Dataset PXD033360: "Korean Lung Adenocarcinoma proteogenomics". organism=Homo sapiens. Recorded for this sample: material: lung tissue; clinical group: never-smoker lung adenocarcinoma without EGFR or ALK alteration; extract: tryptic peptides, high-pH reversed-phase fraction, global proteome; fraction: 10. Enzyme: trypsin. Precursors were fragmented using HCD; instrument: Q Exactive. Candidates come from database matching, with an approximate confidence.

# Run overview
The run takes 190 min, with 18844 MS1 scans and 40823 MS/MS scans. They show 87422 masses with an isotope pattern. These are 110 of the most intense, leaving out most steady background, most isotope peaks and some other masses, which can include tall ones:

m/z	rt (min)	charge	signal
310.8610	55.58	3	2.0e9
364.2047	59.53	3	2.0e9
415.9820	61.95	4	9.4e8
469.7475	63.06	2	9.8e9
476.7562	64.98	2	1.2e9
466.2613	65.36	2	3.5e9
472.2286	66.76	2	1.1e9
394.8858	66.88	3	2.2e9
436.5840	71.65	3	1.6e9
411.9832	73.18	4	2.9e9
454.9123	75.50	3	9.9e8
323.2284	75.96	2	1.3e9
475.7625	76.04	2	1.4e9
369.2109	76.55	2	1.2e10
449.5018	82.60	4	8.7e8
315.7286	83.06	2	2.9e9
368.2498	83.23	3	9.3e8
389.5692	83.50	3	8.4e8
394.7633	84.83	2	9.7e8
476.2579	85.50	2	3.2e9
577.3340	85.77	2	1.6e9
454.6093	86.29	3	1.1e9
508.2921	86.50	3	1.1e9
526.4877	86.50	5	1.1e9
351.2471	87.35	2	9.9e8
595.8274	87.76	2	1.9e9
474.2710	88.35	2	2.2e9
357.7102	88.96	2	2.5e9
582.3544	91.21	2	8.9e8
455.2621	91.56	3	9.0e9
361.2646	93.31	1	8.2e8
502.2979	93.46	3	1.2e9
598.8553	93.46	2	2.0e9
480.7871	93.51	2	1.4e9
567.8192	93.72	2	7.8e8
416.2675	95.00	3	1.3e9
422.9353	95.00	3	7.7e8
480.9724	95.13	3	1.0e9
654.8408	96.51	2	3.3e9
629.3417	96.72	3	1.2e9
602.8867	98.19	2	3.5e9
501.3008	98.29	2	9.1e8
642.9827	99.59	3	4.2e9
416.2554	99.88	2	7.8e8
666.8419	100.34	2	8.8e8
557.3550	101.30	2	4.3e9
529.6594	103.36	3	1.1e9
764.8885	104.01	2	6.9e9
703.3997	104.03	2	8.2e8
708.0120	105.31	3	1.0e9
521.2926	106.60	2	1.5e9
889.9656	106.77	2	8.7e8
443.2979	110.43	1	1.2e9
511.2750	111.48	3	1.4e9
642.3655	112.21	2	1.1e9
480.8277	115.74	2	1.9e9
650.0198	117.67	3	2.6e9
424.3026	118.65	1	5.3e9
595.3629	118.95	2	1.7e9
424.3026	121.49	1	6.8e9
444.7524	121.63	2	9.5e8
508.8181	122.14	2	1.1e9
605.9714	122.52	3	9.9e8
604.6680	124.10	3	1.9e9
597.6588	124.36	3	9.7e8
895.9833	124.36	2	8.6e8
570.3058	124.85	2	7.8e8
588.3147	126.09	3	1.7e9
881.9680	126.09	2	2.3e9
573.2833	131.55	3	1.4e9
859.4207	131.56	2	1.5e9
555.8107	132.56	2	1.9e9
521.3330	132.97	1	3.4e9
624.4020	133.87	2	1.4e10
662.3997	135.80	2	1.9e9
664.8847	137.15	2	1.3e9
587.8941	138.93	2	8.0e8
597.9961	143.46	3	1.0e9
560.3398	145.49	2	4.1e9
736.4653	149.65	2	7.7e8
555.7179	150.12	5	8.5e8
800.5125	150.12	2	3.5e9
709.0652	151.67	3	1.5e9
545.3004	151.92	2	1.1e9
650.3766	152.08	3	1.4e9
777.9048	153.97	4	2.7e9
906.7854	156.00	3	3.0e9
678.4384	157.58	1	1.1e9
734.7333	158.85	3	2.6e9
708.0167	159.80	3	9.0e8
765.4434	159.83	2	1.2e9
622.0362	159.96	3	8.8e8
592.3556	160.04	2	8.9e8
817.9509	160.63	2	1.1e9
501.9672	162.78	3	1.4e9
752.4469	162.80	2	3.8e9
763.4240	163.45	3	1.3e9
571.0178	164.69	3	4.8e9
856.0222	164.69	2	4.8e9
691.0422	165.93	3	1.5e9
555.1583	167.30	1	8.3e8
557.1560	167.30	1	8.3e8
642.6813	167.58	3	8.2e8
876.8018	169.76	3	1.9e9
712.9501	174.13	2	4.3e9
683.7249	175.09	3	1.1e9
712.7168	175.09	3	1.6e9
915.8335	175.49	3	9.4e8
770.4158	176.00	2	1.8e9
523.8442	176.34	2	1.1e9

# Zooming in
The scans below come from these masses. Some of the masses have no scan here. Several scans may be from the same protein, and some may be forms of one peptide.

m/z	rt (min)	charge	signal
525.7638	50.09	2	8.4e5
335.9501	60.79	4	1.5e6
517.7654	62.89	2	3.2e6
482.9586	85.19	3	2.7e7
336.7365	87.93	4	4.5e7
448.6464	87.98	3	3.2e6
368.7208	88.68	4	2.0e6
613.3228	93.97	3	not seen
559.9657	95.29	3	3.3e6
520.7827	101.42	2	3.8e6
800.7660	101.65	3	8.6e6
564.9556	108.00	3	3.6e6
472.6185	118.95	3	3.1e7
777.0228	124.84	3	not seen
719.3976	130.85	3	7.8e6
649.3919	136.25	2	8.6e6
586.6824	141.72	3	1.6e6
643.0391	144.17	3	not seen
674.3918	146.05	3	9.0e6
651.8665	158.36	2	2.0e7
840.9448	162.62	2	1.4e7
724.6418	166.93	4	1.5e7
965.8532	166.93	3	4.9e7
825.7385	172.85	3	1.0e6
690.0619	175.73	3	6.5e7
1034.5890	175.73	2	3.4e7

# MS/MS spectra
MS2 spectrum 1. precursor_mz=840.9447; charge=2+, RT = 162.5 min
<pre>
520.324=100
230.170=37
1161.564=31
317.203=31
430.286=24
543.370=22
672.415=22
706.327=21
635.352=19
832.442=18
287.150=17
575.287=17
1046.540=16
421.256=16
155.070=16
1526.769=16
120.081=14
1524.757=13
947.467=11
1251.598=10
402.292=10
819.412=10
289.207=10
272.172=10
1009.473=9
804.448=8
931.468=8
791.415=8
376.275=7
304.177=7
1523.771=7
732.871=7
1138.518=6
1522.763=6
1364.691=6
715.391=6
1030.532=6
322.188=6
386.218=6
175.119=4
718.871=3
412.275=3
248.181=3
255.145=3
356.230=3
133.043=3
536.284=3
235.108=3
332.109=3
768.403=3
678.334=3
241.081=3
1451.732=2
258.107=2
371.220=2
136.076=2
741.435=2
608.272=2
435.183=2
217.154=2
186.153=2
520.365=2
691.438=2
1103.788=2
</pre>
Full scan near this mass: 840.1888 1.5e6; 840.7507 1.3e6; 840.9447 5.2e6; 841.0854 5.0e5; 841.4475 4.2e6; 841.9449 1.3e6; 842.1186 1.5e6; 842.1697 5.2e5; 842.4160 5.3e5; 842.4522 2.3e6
Sequence: [TMT6plex]-SIIEC[Carbamidomethyl]VDDFRVV
Conf.: confident, 99%
Alternative assignments: none found
Ion assignments: 120.081 [immonium F] | 133.043 [immonium C(cam)] | 217.154 [y2] | 230.170 [tag ion] | 289.207 [a1] | 304.177 [internal-FR] | 317.203 [b1] | 356.230 [y3-NH3] | 402.292 [a2] | 412.275 [b2-H2O] | 430.286 [b2] | 520.324 [y4] | 543.370 [b3] | 635.352 [y5] | 672.415 [b4] | 732.871 [b10^2] | 804.448 [a5] | 832.442 [b5] | 1009.473 [y8] | 1046.540 [b7] | 1138.518 [y9] | 1161.564 [b8] | 1251.598 [y10] | 1364.691 [y11]

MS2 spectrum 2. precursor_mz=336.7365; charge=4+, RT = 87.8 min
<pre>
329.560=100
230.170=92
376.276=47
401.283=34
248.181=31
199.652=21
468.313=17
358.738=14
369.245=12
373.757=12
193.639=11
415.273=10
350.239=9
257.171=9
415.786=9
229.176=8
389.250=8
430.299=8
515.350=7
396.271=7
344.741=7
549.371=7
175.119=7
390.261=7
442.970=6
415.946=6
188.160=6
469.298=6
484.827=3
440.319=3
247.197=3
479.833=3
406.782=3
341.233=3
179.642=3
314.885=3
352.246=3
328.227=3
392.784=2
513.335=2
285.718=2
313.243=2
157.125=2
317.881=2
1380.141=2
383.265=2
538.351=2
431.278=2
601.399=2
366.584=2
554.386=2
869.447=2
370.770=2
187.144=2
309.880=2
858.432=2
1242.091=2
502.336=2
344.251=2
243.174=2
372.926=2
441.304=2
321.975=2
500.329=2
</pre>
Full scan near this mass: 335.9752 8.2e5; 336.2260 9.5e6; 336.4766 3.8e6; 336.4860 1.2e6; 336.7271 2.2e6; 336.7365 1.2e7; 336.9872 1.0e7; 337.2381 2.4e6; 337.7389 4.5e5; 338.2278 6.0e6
Sequence: [TMT6plex]-RVLTLRK[TMT6plex]
Conf.: probable, 90%
Alternative assignments: [TMT6plex]-RVITLRK[TMT6plex], unlikely, 10%
Ion assignments under the best match: 193.639 [b1^2] | 230.170 [tag ion] | 243.174 [b2^2] | 341.233 [b4-H2O^2] | 350.239 [b4^2] | 373.757 [y4^2] | 376.276 [y1] | 406.782 [b5^2] | 430.299 [y5^2] | 468.313 [b2-NH3] | 479.833 [y6^2] | 484.827 [b6^2] | 515.350 [y2-NH3]

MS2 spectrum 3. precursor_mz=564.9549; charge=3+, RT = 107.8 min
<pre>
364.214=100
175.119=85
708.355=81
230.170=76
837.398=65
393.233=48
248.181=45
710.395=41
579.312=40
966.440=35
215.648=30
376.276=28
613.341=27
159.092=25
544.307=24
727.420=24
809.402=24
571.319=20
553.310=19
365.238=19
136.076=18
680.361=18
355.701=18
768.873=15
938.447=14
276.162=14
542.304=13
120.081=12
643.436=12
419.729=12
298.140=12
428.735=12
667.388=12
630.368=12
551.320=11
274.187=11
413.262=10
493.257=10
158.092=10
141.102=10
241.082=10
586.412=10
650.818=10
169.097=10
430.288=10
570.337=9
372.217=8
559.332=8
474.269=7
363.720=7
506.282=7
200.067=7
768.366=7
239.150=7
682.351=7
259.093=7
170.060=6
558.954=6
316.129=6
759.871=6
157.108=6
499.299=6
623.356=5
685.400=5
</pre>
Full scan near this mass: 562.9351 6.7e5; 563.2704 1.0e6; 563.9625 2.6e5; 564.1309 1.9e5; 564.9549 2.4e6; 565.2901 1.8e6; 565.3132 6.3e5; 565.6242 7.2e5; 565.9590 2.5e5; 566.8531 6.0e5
Sequence: [TMT6plex]-YWEEEPAEVRR
Conf.: confident, 99%
Alternative assignments: none found
Ion assignments: 136.076 [immonium Y] | 141.102 [internal-PA-CO] | 157.108 [y1-H2O] | 158.092 [y1-NH3] | 159.092 [immonium W] | 169.097 [internal-PA] | 175.119 [y1] | 215.648 [y3^2] | 230.170 [tag ion] | 241.082 [internal-EE-H2O] | 259.093 [internal-EE] | 298.140 [internal-EPA] | 316.129 [internal-WE] | 355.701 [y6-NH3^2] | 364.214 [y6^2] | 365.238 [a1] | 393.233 [b1] | 413.262 [y3-NH3] | 419.729 [y7-H2O^2] | 428.735 [y7^2] | 430.288 [y3] | 493.257 [y8^2] | 542.304 [y4-NH3] | 551.320 [a2] | 553.310 [internal-PAEVR] | 558.954 [parent-H2O^3] | 559.332 [y4] | 579.312 [b2] | 613.341 [y5-NH3] | 630.368 [y5] | 650.818 [y10^2] | 680.361 [a3] | 708.355 [b3] | 710.395 [y6-NH3] | 727.420 [y6] | 759.871 [b10^2] | 809.402 [a4] | 837.398 [b4] | 938.447 [a5] | 966.440 [b5]

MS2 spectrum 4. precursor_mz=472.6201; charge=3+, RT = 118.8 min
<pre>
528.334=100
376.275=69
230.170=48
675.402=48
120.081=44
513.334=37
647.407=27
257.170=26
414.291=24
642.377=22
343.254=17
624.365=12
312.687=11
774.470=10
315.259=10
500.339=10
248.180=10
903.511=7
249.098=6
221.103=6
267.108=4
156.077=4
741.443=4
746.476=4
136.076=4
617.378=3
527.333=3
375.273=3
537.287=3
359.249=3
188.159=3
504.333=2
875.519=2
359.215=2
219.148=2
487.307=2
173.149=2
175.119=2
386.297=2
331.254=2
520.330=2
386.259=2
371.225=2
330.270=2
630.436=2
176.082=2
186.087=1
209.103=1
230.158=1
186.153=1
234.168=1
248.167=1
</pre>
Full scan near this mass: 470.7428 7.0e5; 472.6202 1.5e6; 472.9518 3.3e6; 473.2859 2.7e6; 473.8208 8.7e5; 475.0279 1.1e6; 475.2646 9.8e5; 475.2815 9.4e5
Sequence: [TMT6plex]-IANFVEHK[TMT6plex]
Conf.: confident, 99%
Alternative assignments: none found
Ion assignments: 120.081 [immonium F] | 186.087 [internal-AN] | 230.170 [tag ion] | 249.098 [internal-EH-H2O] | 257.170 [y2^2] | 267.108 [internal-EH] | 312.687 [y3-H2O^2] | 315.259 [a1] | 343.254 [b1] | 359.249 [y1-NH3] | 371.225 [y4^2] | 376.275 [y1] | 386.297 [a2] | 414.291 [b2] | 500.339 [a3] | 513.334 [y2] | 528.334 [b3] | 624.365 [y3-H2O] | 642.377 [y3] | 647.407 [a4] | 675.402 [b4] | 741.443 [y4] | 746.476 [a5] | 774.470 [b5] | 875.519 [a6] | 903.511 [b6]

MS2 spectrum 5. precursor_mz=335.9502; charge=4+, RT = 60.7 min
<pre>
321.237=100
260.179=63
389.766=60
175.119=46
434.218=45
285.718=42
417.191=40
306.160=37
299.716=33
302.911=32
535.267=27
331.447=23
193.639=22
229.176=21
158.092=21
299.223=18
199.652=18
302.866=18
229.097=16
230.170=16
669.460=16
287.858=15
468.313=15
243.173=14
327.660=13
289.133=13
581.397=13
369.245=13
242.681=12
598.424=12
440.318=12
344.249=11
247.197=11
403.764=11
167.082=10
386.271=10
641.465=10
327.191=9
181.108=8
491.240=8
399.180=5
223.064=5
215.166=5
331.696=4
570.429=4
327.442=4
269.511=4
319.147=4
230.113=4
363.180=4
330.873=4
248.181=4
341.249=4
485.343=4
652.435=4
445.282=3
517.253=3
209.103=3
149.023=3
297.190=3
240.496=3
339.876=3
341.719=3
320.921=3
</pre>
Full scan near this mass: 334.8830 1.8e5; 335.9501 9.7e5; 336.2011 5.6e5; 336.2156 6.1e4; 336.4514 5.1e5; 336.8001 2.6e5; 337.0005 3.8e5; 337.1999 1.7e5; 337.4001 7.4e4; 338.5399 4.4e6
Sequence: [TMT6plex]-RVIAHTQMR
Conf.: confident, 99%
Alternative assignments: none found
Ion assignments: 158.092 [y1-NH3] | 175.119 [y1] | 181.108 [internal-AH-CO] | 193.639 [b1^2] | 209.103 [internal-AH] | 230.113 [internal-TQ] | 230.170 [tag ion] | 243.173 [b2^2] | 269.511 [b5^3] | 289.133 [y2-NH3] | 299.716 [b3^2] | 306.160 [y2] | 327.660 [y5-H2O^2] | 331.447 [parent-H2O^4] | 331.696 [parent-NH3^4] | 363.180 [y6-H2O^2] | 386.271 [b1] | 403.764 [b5^2] | 417.191 [y3-NH3] | 434.218 [y3] | 445.282 [b6-H2O^2] | 468.313 [b2-NH3] | 485.343 [b2] | 517.253 [y4-H2O] | 535.267 [y4] | 570.429 [a3] | 581.397 [b3-NH3] | 598.424 [b3] | 641.465 [a4] | 652.435 [b4-NH3] | 669.460 [b4]

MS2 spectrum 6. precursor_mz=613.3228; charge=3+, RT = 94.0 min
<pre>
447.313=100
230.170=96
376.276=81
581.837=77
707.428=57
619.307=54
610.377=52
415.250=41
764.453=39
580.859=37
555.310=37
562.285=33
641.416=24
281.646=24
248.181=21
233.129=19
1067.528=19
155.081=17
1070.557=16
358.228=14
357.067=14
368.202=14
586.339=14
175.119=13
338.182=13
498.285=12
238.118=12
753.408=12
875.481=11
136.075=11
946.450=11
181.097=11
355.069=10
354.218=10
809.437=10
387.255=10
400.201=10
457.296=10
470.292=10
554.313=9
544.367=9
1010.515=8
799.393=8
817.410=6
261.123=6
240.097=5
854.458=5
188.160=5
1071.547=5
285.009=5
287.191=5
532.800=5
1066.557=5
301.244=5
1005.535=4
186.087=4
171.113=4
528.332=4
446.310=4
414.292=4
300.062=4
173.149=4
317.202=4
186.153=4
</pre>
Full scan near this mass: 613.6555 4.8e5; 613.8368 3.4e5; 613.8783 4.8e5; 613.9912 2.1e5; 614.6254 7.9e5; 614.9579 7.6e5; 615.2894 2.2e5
Sequence: [TMT6plex]-GQM[Oxidation]GPTEQGPYAK[TMT6plex]
Conf.: confident, 99%
Alternative assignments: none found
Ion assignments: 136.075 [immonium Y] | 155.081 [internal-GP] | 186.087 [internal-QG] | 230.170 [tag ion] | 233.129 [internal-PY-CO] | 261.123 [internal-PY] | 287.191 [b1] | 354.218 [y4^2] | 376.276 [y1] | 387.255 [a2] | 415.250 [b2] | 447.313 [y2] | 498.285 [b3-CH4SO] | 555.310 [b4-CH4SO] | 562.285 [b3] | 610.377 [y3] | 619.307 [b4] | 707.428 [y4] | 753.408 [b6-CH4SO] | 764.453 [y5] | 799.393 [b6-H2O] | 817.410 [b6] | 875.481 [y6-NH3] | 946.450 [b7] | 1010.515 [b8-CH4SO] | 1067.528 [b9-CH4SO]

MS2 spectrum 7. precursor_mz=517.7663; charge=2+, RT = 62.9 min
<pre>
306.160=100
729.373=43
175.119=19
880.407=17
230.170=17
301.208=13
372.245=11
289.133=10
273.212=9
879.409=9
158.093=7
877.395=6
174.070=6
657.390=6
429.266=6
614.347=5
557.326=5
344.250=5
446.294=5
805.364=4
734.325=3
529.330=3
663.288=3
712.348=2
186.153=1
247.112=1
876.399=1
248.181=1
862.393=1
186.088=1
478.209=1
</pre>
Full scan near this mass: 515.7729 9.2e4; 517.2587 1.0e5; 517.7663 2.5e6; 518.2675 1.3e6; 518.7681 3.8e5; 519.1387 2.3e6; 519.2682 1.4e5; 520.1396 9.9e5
Sequence: [TMT6plex]-AAGQGDMR
Conf.: confident, 99%
Alternative assignments: none found
Ion assignments: 158.093 [y1-NH3] | 175.119 [y1] | 186.088 [internal-GQ] | 230.170 [tag ion] | 273.212 [a1] | 289.133 [y2-NH3] | 301.208 [b1] | 306.160 [y2] | 344.250 [a2] | 372.245 [b2] | 429.266 [b3] | 478.209 [y4] | 529.330 [a4] | 557.326 [b4] | 614.347 [b5] | 663.288 [y6] | 712.348 [b6-NH3] | 729.373 [b6] | 734.325 [y7]

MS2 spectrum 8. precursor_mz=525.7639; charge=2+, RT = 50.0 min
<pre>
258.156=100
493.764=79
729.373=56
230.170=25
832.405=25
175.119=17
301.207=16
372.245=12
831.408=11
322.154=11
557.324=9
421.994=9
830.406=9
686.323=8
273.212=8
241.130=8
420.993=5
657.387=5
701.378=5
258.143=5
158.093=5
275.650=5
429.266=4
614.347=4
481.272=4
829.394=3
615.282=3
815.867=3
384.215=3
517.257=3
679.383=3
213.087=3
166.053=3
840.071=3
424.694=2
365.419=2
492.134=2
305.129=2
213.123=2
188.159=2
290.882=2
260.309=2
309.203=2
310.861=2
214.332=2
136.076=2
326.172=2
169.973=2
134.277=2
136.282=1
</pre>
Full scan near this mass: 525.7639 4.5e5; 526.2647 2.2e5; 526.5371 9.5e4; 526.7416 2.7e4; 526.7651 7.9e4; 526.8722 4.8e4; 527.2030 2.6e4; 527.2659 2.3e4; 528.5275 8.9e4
Relative to scan 7, this peptide measures about 16.00 Da heavier. The peaks in common include that scan's b1, b2, b3, b4, b5, b6 and y1. Shifted by that mass: scan 7's y2 to 322.154.
Sequence: [TMT6plex]-AAGQGDM[Oxidation]R
Conf.: confident, 99%
Alternative assignments: none found
Ion assignments: 158.093 [y1-NH3] | 175.119 [y1] | 230.170 [tag ion] | 258.156 [y2-CH4SO] | 273.212 [a1] | 301.207 [b1] | 305.129 [y2-NH3] | 322.154 [y2] | 372.245 [b2] | 429.266 [b3] | 493.764 [parent-CH4SO^2] | 557.324 [b4] | 614.347 [b5] | 615.282 [y6-CH4SO] | 686.323 [y7-CH4SO] | 701.378 [a6] | 729.373 [b6]

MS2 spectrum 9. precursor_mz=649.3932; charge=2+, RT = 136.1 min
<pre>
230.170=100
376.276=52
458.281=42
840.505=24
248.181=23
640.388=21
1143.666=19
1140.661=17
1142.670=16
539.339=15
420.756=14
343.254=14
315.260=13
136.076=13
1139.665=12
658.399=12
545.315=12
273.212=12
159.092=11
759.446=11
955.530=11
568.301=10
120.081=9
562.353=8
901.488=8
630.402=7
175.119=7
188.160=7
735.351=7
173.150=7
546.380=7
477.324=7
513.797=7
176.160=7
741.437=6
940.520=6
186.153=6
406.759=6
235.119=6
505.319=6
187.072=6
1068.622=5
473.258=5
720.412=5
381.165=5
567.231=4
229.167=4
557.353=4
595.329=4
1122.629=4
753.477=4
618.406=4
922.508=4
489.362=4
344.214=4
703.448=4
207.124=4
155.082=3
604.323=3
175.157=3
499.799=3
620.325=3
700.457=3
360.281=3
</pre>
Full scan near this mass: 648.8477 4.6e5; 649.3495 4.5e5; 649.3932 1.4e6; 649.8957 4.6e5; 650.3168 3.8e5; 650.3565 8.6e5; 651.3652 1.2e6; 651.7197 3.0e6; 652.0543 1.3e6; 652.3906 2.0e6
Sequence: [TMT6plex]-LDSLTYK[TMT6plex]
Conf.: confident, 99%
Alternative assignments: none found
Ion assignments: 136.076 [immonium Y] | 230.170 [tag ion] | 315.260 [a1] | 343.254 [b1] | 376.276 [y1] | 420.756 [y5^2] | 458.281 [b2] | 539.339 [y2] | 545.315 [b3] | 630.402 [a4] | 640.388 [y3] | 658.399 [b4] | 741.437 [b5-H2O] | 753.477 [y4] | 759.446 [b5] | 840.505 [y5] | 922.508 [b6] | 955.530 [y6]

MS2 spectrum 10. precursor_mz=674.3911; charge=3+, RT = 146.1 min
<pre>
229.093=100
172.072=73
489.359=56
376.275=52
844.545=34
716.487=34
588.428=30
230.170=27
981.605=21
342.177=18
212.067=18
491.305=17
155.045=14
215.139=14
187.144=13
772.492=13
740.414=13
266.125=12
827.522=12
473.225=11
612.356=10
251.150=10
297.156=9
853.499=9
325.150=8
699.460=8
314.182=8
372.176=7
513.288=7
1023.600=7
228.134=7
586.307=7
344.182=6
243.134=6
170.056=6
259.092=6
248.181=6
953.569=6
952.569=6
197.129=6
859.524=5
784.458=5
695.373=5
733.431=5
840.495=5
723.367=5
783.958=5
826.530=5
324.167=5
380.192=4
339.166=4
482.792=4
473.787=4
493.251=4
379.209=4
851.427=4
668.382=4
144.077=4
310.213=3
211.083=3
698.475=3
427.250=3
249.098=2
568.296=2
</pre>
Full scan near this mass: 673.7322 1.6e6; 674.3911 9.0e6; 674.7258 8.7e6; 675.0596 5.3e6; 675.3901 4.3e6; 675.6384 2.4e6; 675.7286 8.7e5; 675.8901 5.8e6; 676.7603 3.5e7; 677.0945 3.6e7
Sequence: NGGLITLEELHQQVLK[TMT6plex]
Conf.: confident, 99%
Alternative assignments: none found
Ion assignments: 144.077 [a2] | 155.045 [b2-NH3] | 172.072 [b2] | 187.144 [internal-IT-CO] | 197.129 [internal-IT-H2O] | 211.083 [b3-H2O] | 212.067 [b3-NH3] | 215.139 [internal-IT] | 228.134 [internal-QV] | 229.093 [b3] | 230.170 [tag ion] | 243.134 [internal-LE] | 251.150 [internal-LH] | 259.092 [internal-EE] | 266.125 [internal-HQ] | 314.182 [a4] | 324.167 [b4-H2O] | 325.150 [b4-NH3] | 342.177 [b4] | 344.182 [internal-TLE] | 372.176 [internal-LEE] | 376.275 [y1] | 379.209 [internal-LHQ] | 380.192 [internal-ELH] | 473.225 [internal-TLEE] | 482.792 [y6-NH3^2] | 489.359 [y2] | 491.305 [y6^2] | 493.251 [internal-HQQV] | 588.428 [y3] | 668.382 [parent-H2O^3] | 698.475 [y4-H2O] | 699.460 [y4-NH3] | 716.487 [y4] | 733.431 [y10^2] | 783.958 [y11^2] | 784.458 [y11^2 M+1] | 827.522 [y5-NH3] | 840.495 [y12^2] | 844.545 [y5] | 981.605 [y6]

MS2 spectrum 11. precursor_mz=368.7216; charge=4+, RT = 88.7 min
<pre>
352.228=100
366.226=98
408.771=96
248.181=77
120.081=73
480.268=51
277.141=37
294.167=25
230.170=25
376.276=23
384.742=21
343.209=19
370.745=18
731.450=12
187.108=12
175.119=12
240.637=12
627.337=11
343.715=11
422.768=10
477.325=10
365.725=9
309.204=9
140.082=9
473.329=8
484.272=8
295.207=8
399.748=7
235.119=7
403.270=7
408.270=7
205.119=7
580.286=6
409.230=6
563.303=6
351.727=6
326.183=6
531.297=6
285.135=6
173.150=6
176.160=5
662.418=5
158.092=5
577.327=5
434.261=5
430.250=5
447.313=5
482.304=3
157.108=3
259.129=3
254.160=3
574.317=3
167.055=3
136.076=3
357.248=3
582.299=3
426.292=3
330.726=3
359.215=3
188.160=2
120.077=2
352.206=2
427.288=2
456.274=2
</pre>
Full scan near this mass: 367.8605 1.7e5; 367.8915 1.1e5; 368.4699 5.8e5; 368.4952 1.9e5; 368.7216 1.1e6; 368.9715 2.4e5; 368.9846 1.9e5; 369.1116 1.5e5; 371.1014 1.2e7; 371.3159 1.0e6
Sequence: [TMT6plex]-HM[Oxidation]ILHFAK[TMT6plex] selected as M+1
Conf.: possible, 45%
Alternative assignments: something unlisted, possible, 55%
Ion assignments: 120.081 [immonium F] | 230.170 [tag ion] | 366.226 [y4^2] | 376.276 [y1] | 422.768 [y5^2] | 430.250 [b5-H2O^2] | 447.313 [y2] | 731.450 [y4]

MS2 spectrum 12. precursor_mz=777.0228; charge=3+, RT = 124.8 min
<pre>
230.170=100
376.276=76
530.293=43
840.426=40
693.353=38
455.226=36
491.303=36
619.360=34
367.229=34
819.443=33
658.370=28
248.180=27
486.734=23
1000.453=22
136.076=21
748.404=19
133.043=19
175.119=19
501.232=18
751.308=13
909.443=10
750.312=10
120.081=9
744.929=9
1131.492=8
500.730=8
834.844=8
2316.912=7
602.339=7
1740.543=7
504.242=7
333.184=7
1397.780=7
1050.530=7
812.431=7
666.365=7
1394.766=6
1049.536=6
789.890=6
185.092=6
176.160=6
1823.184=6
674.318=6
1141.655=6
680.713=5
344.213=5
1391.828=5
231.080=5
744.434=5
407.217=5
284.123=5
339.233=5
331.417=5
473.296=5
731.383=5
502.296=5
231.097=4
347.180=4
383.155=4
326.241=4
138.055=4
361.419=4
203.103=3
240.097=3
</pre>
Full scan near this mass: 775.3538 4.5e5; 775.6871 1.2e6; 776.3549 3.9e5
Sequence: [TMT6plex]-HYYFC[Carbamidomethyl]MM[Oxidation]TEAEQDK[TMT6plex] selected as M+2
Conf.: probable, 95%
Alternative assignments: none found
Ion assignments: 120.081 [immonium F] | 133.043 [immonium C(cam)] | 136.076 [immonium Y] | 203.103 [internal-TE-CO] | 230.170 [tag ion] | 231.097 [internal-TE] | 339.233 [a1] | 347.180 [b3^2] | 367.229 [b1] | 376.276 [y1] | 473.296 [y2-H2O] | 491.303 [y2] | 500.730 [b5^2] | 501.232 [b5^2 M+1] | 502.296 [a2] | 530.293 [b2] | 602.339 [y3-NH3] | 619.360 [y3] | 693.353 [b3] | 731.383 [y4-NH3] | 748.404 [y4] | 812.431 [a4] | 819.443 [y5] | 840.426 [b4] | 1000.453 [b5] | 1049.536 [y7] | 1131.492 [b6]

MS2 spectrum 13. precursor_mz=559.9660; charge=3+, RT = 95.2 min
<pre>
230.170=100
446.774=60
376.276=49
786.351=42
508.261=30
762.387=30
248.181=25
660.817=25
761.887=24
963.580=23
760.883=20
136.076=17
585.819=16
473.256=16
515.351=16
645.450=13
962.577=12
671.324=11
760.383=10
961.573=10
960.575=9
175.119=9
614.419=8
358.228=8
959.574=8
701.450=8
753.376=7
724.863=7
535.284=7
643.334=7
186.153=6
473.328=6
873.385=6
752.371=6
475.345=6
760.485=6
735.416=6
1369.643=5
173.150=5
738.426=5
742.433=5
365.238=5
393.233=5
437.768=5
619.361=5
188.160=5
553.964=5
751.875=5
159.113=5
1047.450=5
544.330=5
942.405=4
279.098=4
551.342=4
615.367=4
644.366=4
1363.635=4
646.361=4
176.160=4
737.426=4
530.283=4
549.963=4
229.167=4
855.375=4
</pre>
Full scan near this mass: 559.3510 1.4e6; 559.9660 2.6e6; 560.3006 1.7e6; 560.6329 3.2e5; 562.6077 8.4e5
Sequence: [TMT6plex]-YDYDSSSVRK[TMT6plex]
Conf.: confident, 99%
Alternative assignments: none found
Ion assignments: 136.076 [immonium Y] | 230.170 [tag ion] | 365.238 [a1] | 376.276 [y1] | 393.233 [b1] | 437.768 [y6-H2O^2] | 446.774 [y6^2] | 508.261 [b2] | 515.351 [y2-NH3] | 553.964 [parent-H2O^3] | 585.819 [y8^2] | 614.419 [y3-NH3] | 643.334 [y9^2] | 671.324 [b3] | 701.450 [y4-NH3] | 786.351 [b4] | 855.375 [b5-H2O] | 873.385 [b5] | 942.405 [b6-H2O] | 1047.450 [b7]

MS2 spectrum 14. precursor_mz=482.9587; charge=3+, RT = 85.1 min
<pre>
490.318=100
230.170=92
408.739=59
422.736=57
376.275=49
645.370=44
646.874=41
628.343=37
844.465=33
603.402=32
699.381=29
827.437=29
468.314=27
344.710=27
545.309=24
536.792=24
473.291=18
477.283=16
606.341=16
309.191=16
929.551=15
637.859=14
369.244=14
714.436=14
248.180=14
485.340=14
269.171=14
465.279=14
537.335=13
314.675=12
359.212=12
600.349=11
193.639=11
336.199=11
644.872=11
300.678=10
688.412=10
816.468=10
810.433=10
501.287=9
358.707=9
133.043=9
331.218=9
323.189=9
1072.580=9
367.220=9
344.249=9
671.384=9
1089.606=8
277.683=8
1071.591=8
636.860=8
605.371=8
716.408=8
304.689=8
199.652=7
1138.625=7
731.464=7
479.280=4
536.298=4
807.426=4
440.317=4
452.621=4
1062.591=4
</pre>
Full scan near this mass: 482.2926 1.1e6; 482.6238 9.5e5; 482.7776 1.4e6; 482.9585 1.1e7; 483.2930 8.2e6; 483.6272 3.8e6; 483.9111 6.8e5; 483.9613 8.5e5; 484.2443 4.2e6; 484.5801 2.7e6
Sequence: [TMT6plex]-RVC[Carbamidomethyl]AQINK[TMT6plex]
Conf.: confident, 99%
Alternative assignments: none found
Ion assignments: 133.043 [immonium C(cam)] | 193.639 [b1^2] | 230.170 [tag ion] | 314.675 [b3-NH3^2] | 323.189 [b3^2] | 358.707 [b4^2] | 376.275 [y1] | 422.736 [b5^2] | 468.314 [b2-NH3] | 473.291 [y2-NH3] | 477.283 [parent-NH3^3] | 479.280 [b6^2] | 485.340 [b2] | 490.318 [y2] | 536.298 [b7^2] | 603.402 [y3] | 628.343 [b3-NH3] | 645.370 [b3] | 688.412 [a4] | 699.381 [b4-NH3] | 714.436 [y4-NH3] | 716.408 [b4] | 731.464 [y4] | 816.468 [a5] | 827.437 [b5-NH3] | 844.465 [b5] | 1071.591 [b7]

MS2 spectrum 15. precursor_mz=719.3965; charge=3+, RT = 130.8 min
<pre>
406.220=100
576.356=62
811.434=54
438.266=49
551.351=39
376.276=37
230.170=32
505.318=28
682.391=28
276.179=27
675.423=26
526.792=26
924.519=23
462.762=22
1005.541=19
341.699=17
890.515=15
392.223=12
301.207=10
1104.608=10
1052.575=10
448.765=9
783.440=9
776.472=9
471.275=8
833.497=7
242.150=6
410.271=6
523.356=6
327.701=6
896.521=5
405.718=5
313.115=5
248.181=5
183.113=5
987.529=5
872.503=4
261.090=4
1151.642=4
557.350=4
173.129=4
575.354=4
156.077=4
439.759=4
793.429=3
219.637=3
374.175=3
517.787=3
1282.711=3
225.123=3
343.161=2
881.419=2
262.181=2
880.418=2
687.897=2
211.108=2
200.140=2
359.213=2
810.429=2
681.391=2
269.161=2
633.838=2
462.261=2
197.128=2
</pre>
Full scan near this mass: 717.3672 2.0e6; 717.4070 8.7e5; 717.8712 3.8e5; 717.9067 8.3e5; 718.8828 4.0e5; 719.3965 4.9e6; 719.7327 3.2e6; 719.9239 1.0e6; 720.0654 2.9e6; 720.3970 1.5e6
Sequence: [TMT6plex]-AHLMEIQVN[Deamidated]GGTVAEK[TMT6plex]
Conf.: confident, 99%
Alternative assignments: none found
Ion assignments: 219.637 [b2^2] | 230.170 [tag ion] | 242.150 [internal-IQ] | 261.090 [internal-ME] | 276.179 [b3^2] | 301.207 [b1] | 341.699 [b4^2] | 343.161 [internal-QVN[Deamidated]] | 374.175 [internal-LME] | 376.276 [y1] | 406.220 [b5^2] | 410.271 [a2] | 438.266 [b2] | 462.762 [b6^2] | 505.318 [y2] | 517.787 [b7-H2O^2] | 523.356 [a3] | 526.792 [b7^2] | 551.351 [b3] | 576.356 [y3] | 633.838 [b9^2] | 675.423 [y4] | 682.391 [b4] | 776.472 [y5] | 783.440 [a5] | 793.429 [b5-H2O] | 811.434 [b5] | 833.497 [y6] | 872.503 [y7-H2O] | 890.515 [y7] | 896.521 [a6] | 924.519 [b6] | 987.529 [y8-H2O] | 1005.541 [y8] | 1052.575 [b7] | 1104.608 [y9] | 1151.642 [b8]

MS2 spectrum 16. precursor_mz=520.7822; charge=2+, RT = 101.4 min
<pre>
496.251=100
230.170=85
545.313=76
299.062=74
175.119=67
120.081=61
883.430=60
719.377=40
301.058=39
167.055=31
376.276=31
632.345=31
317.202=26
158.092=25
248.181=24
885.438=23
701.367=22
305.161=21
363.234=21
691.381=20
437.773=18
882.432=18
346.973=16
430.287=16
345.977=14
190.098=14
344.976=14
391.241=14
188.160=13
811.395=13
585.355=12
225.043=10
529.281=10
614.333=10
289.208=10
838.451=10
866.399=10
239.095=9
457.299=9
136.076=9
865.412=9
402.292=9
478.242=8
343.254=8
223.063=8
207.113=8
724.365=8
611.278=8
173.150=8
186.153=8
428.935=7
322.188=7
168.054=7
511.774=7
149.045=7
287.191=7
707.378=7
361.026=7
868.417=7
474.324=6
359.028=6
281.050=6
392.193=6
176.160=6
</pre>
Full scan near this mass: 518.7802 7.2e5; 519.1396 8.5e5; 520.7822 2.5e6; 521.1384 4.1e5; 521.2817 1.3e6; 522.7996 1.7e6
Sequence: [TMT6plex]-SIDSSFR
Conf.: confident, 98%
Alternative assignments: none found
Ion assignments: 120.081 [immonium F] | 158.092 [y1-NH3] | 175.119 [y1] | 230.170 [tag ion] | 289.208 [a1] | 305.161 [y2-NH3] | 317.202 [b1] | 322.188 [y2] | 392.193 [y3-NH3] | 402.292 [a2] | 430.287 [b2] | 478.242 [y4-H2O] | 496.251 [y4] | 511.774 [parent-H2O^2] | 545.313 [b3] | 611.278 [y5] | 614.333 [b4-H2O] | 632.345 [b4] | 691.381 [a5] | 701.367 [b5-H2O] | 719.377 [b5] | 724.365 [y6]

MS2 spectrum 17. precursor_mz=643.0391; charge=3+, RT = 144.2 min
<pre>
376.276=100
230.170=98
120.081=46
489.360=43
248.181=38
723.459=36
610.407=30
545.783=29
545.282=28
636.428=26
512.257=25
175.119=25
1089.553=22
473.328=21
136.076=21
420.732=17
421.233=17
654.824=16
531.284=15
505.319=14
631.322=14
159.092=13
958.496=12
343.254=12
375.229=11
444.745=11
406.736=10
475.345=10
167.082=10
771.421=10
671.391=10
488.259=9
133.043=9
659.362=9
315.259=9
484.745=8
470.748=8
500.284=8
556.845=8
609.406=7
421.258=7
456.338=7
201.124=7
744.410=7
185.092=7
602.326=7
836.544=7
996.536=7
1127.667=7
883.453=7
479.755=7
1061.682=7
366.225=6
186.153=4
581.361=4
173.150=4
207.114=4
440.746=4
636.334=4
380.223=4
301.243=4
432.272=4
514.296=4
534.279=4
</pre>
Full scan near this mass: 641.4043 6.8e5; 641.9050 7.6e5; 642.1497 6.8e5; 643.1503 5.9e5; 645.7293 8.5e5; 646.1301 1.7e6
Sequence: [TMT6plex]-RMLEESNLSFLK[TMT6plex] selected as M+2
Conf.: confident, 99%
Alternative assignments: none found
Ion assignments: 120.081 [immonium F] | 230.170 [tag ion] | 376.276 [y1] | 380.223 [b4^2] | 444.745 [b5^2] | 488.259 [b6^2] | 489.360 [y2] | 500.284 [b2-NH3] | 545.282 [b7^2] | 545.783 [b7^2 M+1] | 636.334 [b9-H2O^2] | 636.428 [y3] | 723.459 [y4] | 836.544 [y5] | 1089.553 [b7]

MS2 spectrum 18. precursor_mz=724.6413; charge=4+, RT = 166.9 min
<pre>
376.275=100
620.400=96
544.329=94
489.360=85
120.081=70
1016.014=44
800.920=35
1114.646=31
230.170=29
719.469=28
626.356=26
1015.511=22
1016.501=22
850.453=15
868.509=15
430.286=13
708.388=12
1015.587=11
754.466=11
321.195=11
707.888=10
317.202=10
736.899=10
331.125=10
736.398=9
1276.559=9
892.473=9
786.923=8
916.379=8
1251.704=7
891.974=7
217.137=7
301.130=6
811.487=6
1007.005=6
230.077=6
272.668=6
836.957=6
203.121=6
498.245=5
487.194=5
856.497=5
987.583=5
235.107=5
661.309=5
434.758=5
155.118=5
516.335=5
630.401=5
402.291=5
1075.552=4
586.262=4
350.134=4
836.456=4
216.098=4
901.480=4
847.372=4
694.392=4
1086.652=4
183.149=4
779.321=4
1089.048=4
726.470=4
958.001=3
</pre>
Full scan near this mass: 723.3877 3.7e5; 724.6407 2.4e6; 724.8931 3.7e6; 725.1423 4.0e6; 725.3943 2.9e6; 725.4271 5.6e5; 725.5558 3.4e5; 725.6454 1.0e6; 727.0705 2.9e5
Sequence: [TMT6plex]-SINPLGGFVHYGEVTNDFVMLK[TMT6plex]
Conf.: confident, 99%
Alternative assignments: none found
Ion assignments: 120.081 [immonium F] | 216.098 [internal-TN] | 230.077 [internal-ND] | 230.170 [tag ion] | 301.130 [internal-HY] | 317.202 [b1] | 331.125 [internal-TND] | 350.134 [internal-YGE] | 376.275 [y1] | 402.291 [a2] | 430.286 [b2] | 487.194 [internal-HYGE] | 489.360 [y2] | 516.335 [a3] | 544.329 [b3] | 620.400 [y3] | 626.356 [b10^2] | 707.888 [b11^2] | 708.388 [b11^2 M+1] | 719.469 [y4] | 726.470 [a5] | 736.398 [b12^2] | 736.899 [b12^2 M+1] | 754.466 [b5] | 800.920 [b13^2] | 811.487 [b6] | 850.453 [b14^2] | 868.509 [b7] | 891.974 [b15-H2O^2] | 892.473 [b15-H2O^2 M+1] | 958.001 [b16^2] | 1007.005 [b17-NH3^2] | 1015.511 [b17^2] | 1016.014 [b17^2 M+1] | 1086.652 [a9] | 1089.048 [b18^2] | 1114.646 [b9] | 1251.704 [b10]

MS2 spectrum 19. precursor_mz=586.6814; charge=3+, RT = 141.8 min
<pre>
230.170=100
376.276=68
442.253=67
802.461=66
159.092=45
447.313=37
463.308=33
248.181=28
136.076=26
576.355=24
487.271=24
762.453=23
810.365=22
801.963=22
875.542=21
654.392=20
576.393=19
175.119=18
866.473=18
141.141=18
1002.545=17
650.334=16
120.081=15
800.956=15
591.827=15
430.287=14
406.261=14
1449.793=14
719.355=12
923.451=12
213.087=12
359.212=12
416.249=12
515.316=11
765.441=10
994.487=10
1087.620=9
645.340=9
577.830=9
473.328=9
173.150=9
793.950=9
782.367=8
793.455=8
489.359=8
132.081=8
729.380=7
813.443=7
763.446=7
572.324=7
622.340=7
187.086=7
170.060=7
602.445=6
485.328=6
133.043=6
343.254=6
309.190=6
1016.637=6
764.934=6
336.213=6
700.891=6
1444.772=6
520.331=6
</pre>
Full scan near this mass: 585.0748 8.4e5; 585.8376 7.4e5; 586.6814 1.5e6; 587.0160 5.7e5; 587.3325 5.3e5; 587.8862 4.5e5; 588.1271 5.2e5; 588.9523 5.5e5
Sequence: [TMT6plex]-WVRPDLGELSK[TMT6plex]
Conf.: confident, 99%
Alternative assignments: none found
Ion assignments: 159.092 [immonium W] | 230.170 [tag ion] | 336.213 [b3^2] | 376.276 [y1] | 416.249 [b1] | 442.253 [b5^2] | 463.308 [y2] | 487.271 [y7-NH3^2] | 515.316 [b2] | 576.393 [y3] | 591.827 [b8^2] | 654.392 [b3-NH3] | 762.453 [y5] | 866.473 [b5-NH3] | 875.542 [y6] | 1087.620 [y8]

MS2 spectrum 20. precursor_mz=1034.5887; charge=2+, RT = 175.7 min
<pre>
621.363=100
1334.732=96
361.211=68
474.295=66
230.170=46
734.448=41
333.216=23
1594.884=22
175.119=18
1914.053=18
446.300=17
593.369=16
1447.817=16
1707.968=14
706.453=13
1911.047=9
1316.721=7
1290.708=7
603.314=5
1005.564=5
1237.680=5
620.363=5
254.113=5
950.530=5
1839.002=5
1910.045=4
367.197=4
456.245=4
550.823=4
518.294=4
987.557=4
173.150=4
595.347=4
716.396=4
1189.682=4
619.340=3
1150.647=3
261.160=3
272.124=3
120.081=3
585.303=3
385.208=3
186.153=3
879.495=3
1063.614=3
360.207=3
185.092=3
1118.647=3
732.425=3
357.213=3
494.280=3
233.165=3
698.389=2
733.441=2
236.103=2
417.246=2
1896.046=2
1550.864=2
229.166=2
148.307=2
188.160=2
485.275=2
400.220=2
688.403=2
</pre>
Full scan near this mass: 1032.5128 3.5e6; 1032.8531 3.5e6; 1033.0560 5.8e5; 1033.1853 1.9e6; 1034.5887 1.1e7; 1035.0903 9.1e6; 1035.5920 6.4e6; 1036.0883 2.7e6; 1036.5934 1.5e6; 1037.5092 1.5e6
Sequence: [TMT6plex]-MIFIPSSIAFLTTLER
Conf.: confident, 99%
Alternative assignments: none found
Ion assignments: 120.081 [immonium F] | 175.119 [y1] | 185.092 [internal-PS] | 230.170 [tag ion] | 233.165 [internal-IF-CO] | 254.113 [internal-PSS-H2O] | 261.160 [internal-IF] | 272.124 [internal-PSS] | 333.216 [a1] | 361.211 [b1] | 385.208 [internal-IPSS] | 400.220 [y3-NH3] | 417.246 [y3] | 446.300 [a2] | 456.245 [internal-PSSIA] | 474.295 [b2] | 518.294 [y4] | 593.369 [a3] | 603.314 [internal-PSSIAF] | 619.340 [y5] | 621.363 [b3] | 706.453 [a4] | 732.425 [y6] | 734.448 [b4] | 879.495 [y7] | 950.530 [y8] | 987.557 [b7-H2O] | 1005.564 [b7] | 1063.614 [y9] | 1118.647 [b8] | 1150.647 [y10] | 1189.682 [b9] | 1237.680 [y11] | 1316.721 [y12-H2O] | 1334.732 [y12] | 1447.817 [y13] | 1594.884 [y14] | 1707.968 [y15]

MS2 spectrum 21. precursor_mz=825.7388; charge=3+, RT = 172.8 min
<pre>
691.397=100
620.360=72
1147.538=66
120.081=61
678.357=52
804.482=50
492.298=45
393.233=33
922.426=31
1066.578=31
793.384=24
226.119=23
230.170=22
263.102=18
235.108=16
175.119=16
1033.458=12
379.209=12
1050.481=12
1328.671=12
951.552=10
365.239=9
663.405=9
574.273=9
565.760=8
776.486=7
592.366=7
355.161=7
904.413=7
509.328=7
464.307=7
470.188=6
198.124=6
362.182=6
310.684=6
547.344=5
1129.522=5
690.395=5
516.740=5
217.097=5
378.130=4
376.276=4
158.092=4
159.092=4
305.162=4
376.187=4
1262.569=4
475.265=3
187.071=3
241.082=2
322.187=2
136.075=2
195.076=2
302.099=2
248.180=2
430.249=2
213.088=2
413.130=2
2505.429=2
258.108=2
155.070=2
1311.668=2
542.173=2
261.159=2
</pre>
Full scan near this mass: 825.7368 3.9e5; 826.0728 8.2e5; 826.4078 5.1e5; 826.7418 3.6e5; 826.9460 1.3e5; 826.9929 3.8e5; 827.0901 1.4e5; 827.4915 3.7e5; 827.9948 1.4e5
Sequence: [TMT6plex]-YVQALFDFDPQEDGELGFR
Conf.: confident, 99%
Alternative assignments: none found
Ion assignments: 120.081 [immonium F] | 136.075 [immonium Y] | 158.092 [y1-NH3] | 175.119 [y1] | 187.071 [internal-GE] | 198.124 [internal-PQ-CO] | 213.088 [internal-DP] | 226.119 [internal-PQ] | 230.170 [tag ion] | 235.108 [internal-FD-CO] | 258.108 [internal-QE] | 261.159 [internal-LF] | 263.102 [internal-FD] | 302.099 [internal-EDG] | 305.162 [y2-NH3] | 322.187 [y2] | 355.161 [internal-PQE] | 362.182 [y3-NH3] | 365.239 [a1] | 376.187 [internal-LFD] | 378.130 [internal-DFD] | 379.209 [y3] | 393.233 [b1] | 464.307 [a2] | 470.188 [internal-DPQE] | 475.265 [y4-NH3] | 492.298 [b2] | 516.740 [y9-H2O^2] | 565.760 [y10-NH3^2] | 574.273 [y10^2] | 592.366 [a3] | 620.360 [b3] | 663.405 [a4] | 678.357 [y6] | 691.397 [b4] | 776.486 [a5] | 793.384 [y7] | 804.482 [b5] | 904.413 [y8-H2O] | 922.426 [y8] | 951.552 [b6] | 1033.458 [y9-NH3] | 1050.481 [y9] | 1066.578 [b7] | 1129.522 [y10-H2O] | 1147.538 [y10] | 1262.569 [y11] | 1328.671 [b9]

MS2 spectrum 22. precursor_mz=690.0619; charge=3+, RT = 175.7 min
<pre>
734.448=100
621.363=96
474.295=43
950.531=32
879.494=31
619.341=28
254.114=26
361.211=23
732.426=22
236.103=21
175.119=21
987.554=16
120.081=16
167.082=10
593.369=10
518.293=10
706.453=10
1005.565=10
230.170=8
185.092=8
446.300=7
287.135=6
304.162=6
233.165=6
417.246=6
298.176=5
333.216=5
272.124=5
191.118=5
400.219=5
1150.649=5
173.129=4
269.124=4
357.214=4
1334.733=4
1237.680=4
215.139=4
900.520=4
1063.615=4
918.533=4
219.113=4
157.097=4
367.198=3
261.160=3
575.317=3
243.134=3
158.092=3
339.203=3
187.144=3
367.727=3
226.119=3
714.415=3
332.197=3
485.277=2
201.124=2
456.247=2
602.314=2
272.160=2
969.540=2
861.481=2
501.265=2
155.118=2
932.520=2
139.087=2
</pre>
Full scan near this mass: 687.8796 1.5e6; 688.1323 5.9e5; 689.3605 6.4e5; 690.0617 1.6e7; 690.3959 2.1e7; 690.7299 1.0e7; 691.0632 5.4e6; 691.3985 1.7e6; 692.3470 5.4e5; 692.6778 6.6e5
Same neutral mass as scan 20, in a different charge state and at about the same time. The peaks in common include scan 20's y5, y6, y7, y8, y9, y10, y11 and y12.
Sequence: [TMT6plex]-MIFIPSSIAFLTTLER
Conf.: confident, 99%
Alternative assignments: none found
Ion assignments: 120.081 [immonium F] | 157.097 [internal-PS-CO] | 158.092 [y1-NH3] | 167.082 [internal-PS-H2O] | 173.129 [internal-SI-CO] | 175.119 [y1] | 185.092 [internal-PS] | 187.144 [internal-LT-CO] | 191.118 [internal-AF-CO] | 201.124 [internal-SI] | 215.139 [internal-LT] | 219.113 [internal-AF] | 230.170 [tag ion] | 233.165 [internal-IF-CO] | 243.134 [internal-LE] | 254.114 [internal-PSS-H2O] | 261.160 [internal-IF] | 272.124 [internal-PSS] | 272.160 [internal-SIA] | 287.135 [y2-NH3] | 298.176 [internal-IPS] | 304.162 [y2] | 332.197 [internal-IAF] | 333.216 [a1] | 361.211 [b1] | 400.219 [y3-NH3] | 417.246 [y3] | 446.300 [a2] | 456.247 [internal-PSSIA] | 474.295 [b2] | 501.265 [y4-NH3] | 518.293 [y4] | 593.369 [a3] | 602.314 [y5-NH3] | 619.341 [y5] | 621.363 [b3] | 706.453 [a4] | 714.415 [y6-H2O] | 732.426 [y6] | 734.448 [b4] | 861.481 [y7-H2O] | 879.494 [y7] | 900.520 [b6-H2O] | 918.533 [b6] | 932.520 [y8-H2O] | 950.531 [y8] | 987.554 [b7-H2O] | 1005.565 [b7] | 1063.615 [y9] | 1150.649 [y10] | 1237.680 [y11] | 1334.733 [y12]

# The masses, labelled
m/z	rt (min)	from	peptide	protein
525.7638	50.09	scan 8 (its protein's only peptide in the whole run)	[TMT6plex]-AAGQGDM[Oxidation]R	HMGN5 (rests on one peptide)
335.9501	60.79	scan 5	[TMT6plex]-RVIAHTQMR	RPL3
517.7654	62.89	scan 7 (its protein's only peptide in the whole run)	[TMT6plex]-AAGQGDMR	HMGN5 (rests on one peptide)
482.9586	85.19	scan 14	[TMT6plex]-RVC[Carbamidomethyl]AQINK[TMT6plex]	CASP8
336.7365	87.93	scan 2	[TMT6plex]-RVLTLRK[TMT6plex]	RPL3 (or a close relative)
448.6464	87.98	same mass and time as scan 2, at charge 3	[TMT6plex]-RVLTLRK[TMT6plex]	RPL3 (or a close relative)
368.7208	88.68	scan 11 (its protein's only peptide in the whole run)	[TMT6plex]-HM[Oxidation]ILHFAK[TMT6plex] selected as M+1 (only a guess)	PFKFB3, if the peptide is right (rests on one peptide)
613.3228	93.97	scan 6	[TMT6plex]-GQM[Oxidation]GPTEQGPYAK[TMT6plex]	CLCC1
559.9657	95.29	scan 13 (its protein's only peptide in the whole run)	[TMT6plex]-YDYDSSSVRK[TMT6plex]	NIBAN2 (rests on one peptide)
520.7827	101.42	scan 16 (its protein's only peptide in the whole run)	[TMT6plex]-SIDSSFR	HSPA12B (rests on one peptide)
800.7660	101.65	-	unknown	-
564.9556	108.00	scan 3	[TMT6plex]-YWEEEPAEVRR	SEC23IP
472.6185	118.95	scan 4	[TMT6plex]-IANFVEHK[TMT6plex]	SEC23IP
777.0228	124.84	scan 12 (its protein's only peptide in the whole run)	[TMT6plex]-HYYFC[Carbamidomethyl]MM[Oxidation]TEAEQDK[TMT6plex] selected as M+2	NIBAN2 (rests on one peptide)
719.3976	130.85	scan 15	[TMT6plex]-AHLMEIQVN[Deamidated]GGTVAEK[TMT6plex]	RPL3
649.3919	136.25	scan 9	[TMT6plex]-LDSLTYK[TMT6plex]	CLCC1
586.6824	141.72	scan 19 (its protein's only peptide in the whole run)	[TMT6plex]-WVRPDLGELSK[TMT6plex]	NDUFA8 (rests on one peptide)
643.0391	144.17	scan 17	[TMT6plex]-RMLEESNLSFLK[TMT6plex] selected as M+2	CASP8
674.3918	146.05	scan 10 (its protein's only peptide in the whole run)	NGGLITLEELHQQVLK[TMT6plex]	SNF8 (rests on one peptide)
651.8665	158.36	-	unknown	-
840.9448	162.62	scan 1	[TMT6plex]-SIIEC[Carbamidomethyl]VDDFRVV	SEC23IP
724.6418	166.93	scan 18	[TMT6plex]-SINPLGGFVHYGEVTNDFVMLK[TMT6plex]	RPL3
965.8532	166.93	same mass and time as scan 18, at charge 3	[TMT6plex]-SINPLGGFVHYGEVTNDFVMLK[TMT6plex]	RPL3
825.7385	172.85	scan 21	[TMT6plex]-YVQALFDFDPQEDGELGFR	GRB2
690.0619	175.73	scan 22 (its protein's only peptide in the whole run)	[TMT6plex]-MIFIPSSIAFLTTLER	HSD17B11 (rests on one peptide)
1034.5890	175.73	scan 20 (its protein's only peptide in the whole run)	[TMT6plex]-MIFIPSSIAFLTTLER	HSD17B11 (rests on one peptide)

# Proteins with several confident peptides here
- Scans 1, 3 and 4: 3 peptides of SEC23-interacting protein (SEC23IP, Q9Y6Y8). These scans cover residues 332-342, 463-474 and 696-703 of its 1000 residues.
- Scans 2, 5, 15 and 18: 4 peptides of Large ribosomal subunit protein uL3 (RPL3, P39023). These scans cover residues 161-169, 178-193, 313-334 and 343-349 of its 403 residues. 1 of the peptides could also come from a close relative.
- Scans 6 and 9: 2 peptides of Chloride channel CLIC-like protein 1 (CLCC1, Q96S66). These scans cover residues 71-77 and 402-414 of its 551 residues.
- Scans 12 and 13: 2 peptides of Protein Niban 2 (NIBAN2, Q96TA1). These scans cover residues 169-182 and 480-489 of its 746 residues.
- Scans 14 and 17: 2 peptides of Caspase-8 (CASP8, Q14790). These scans cover residues 52-63 and 162-169 of its 479 residues.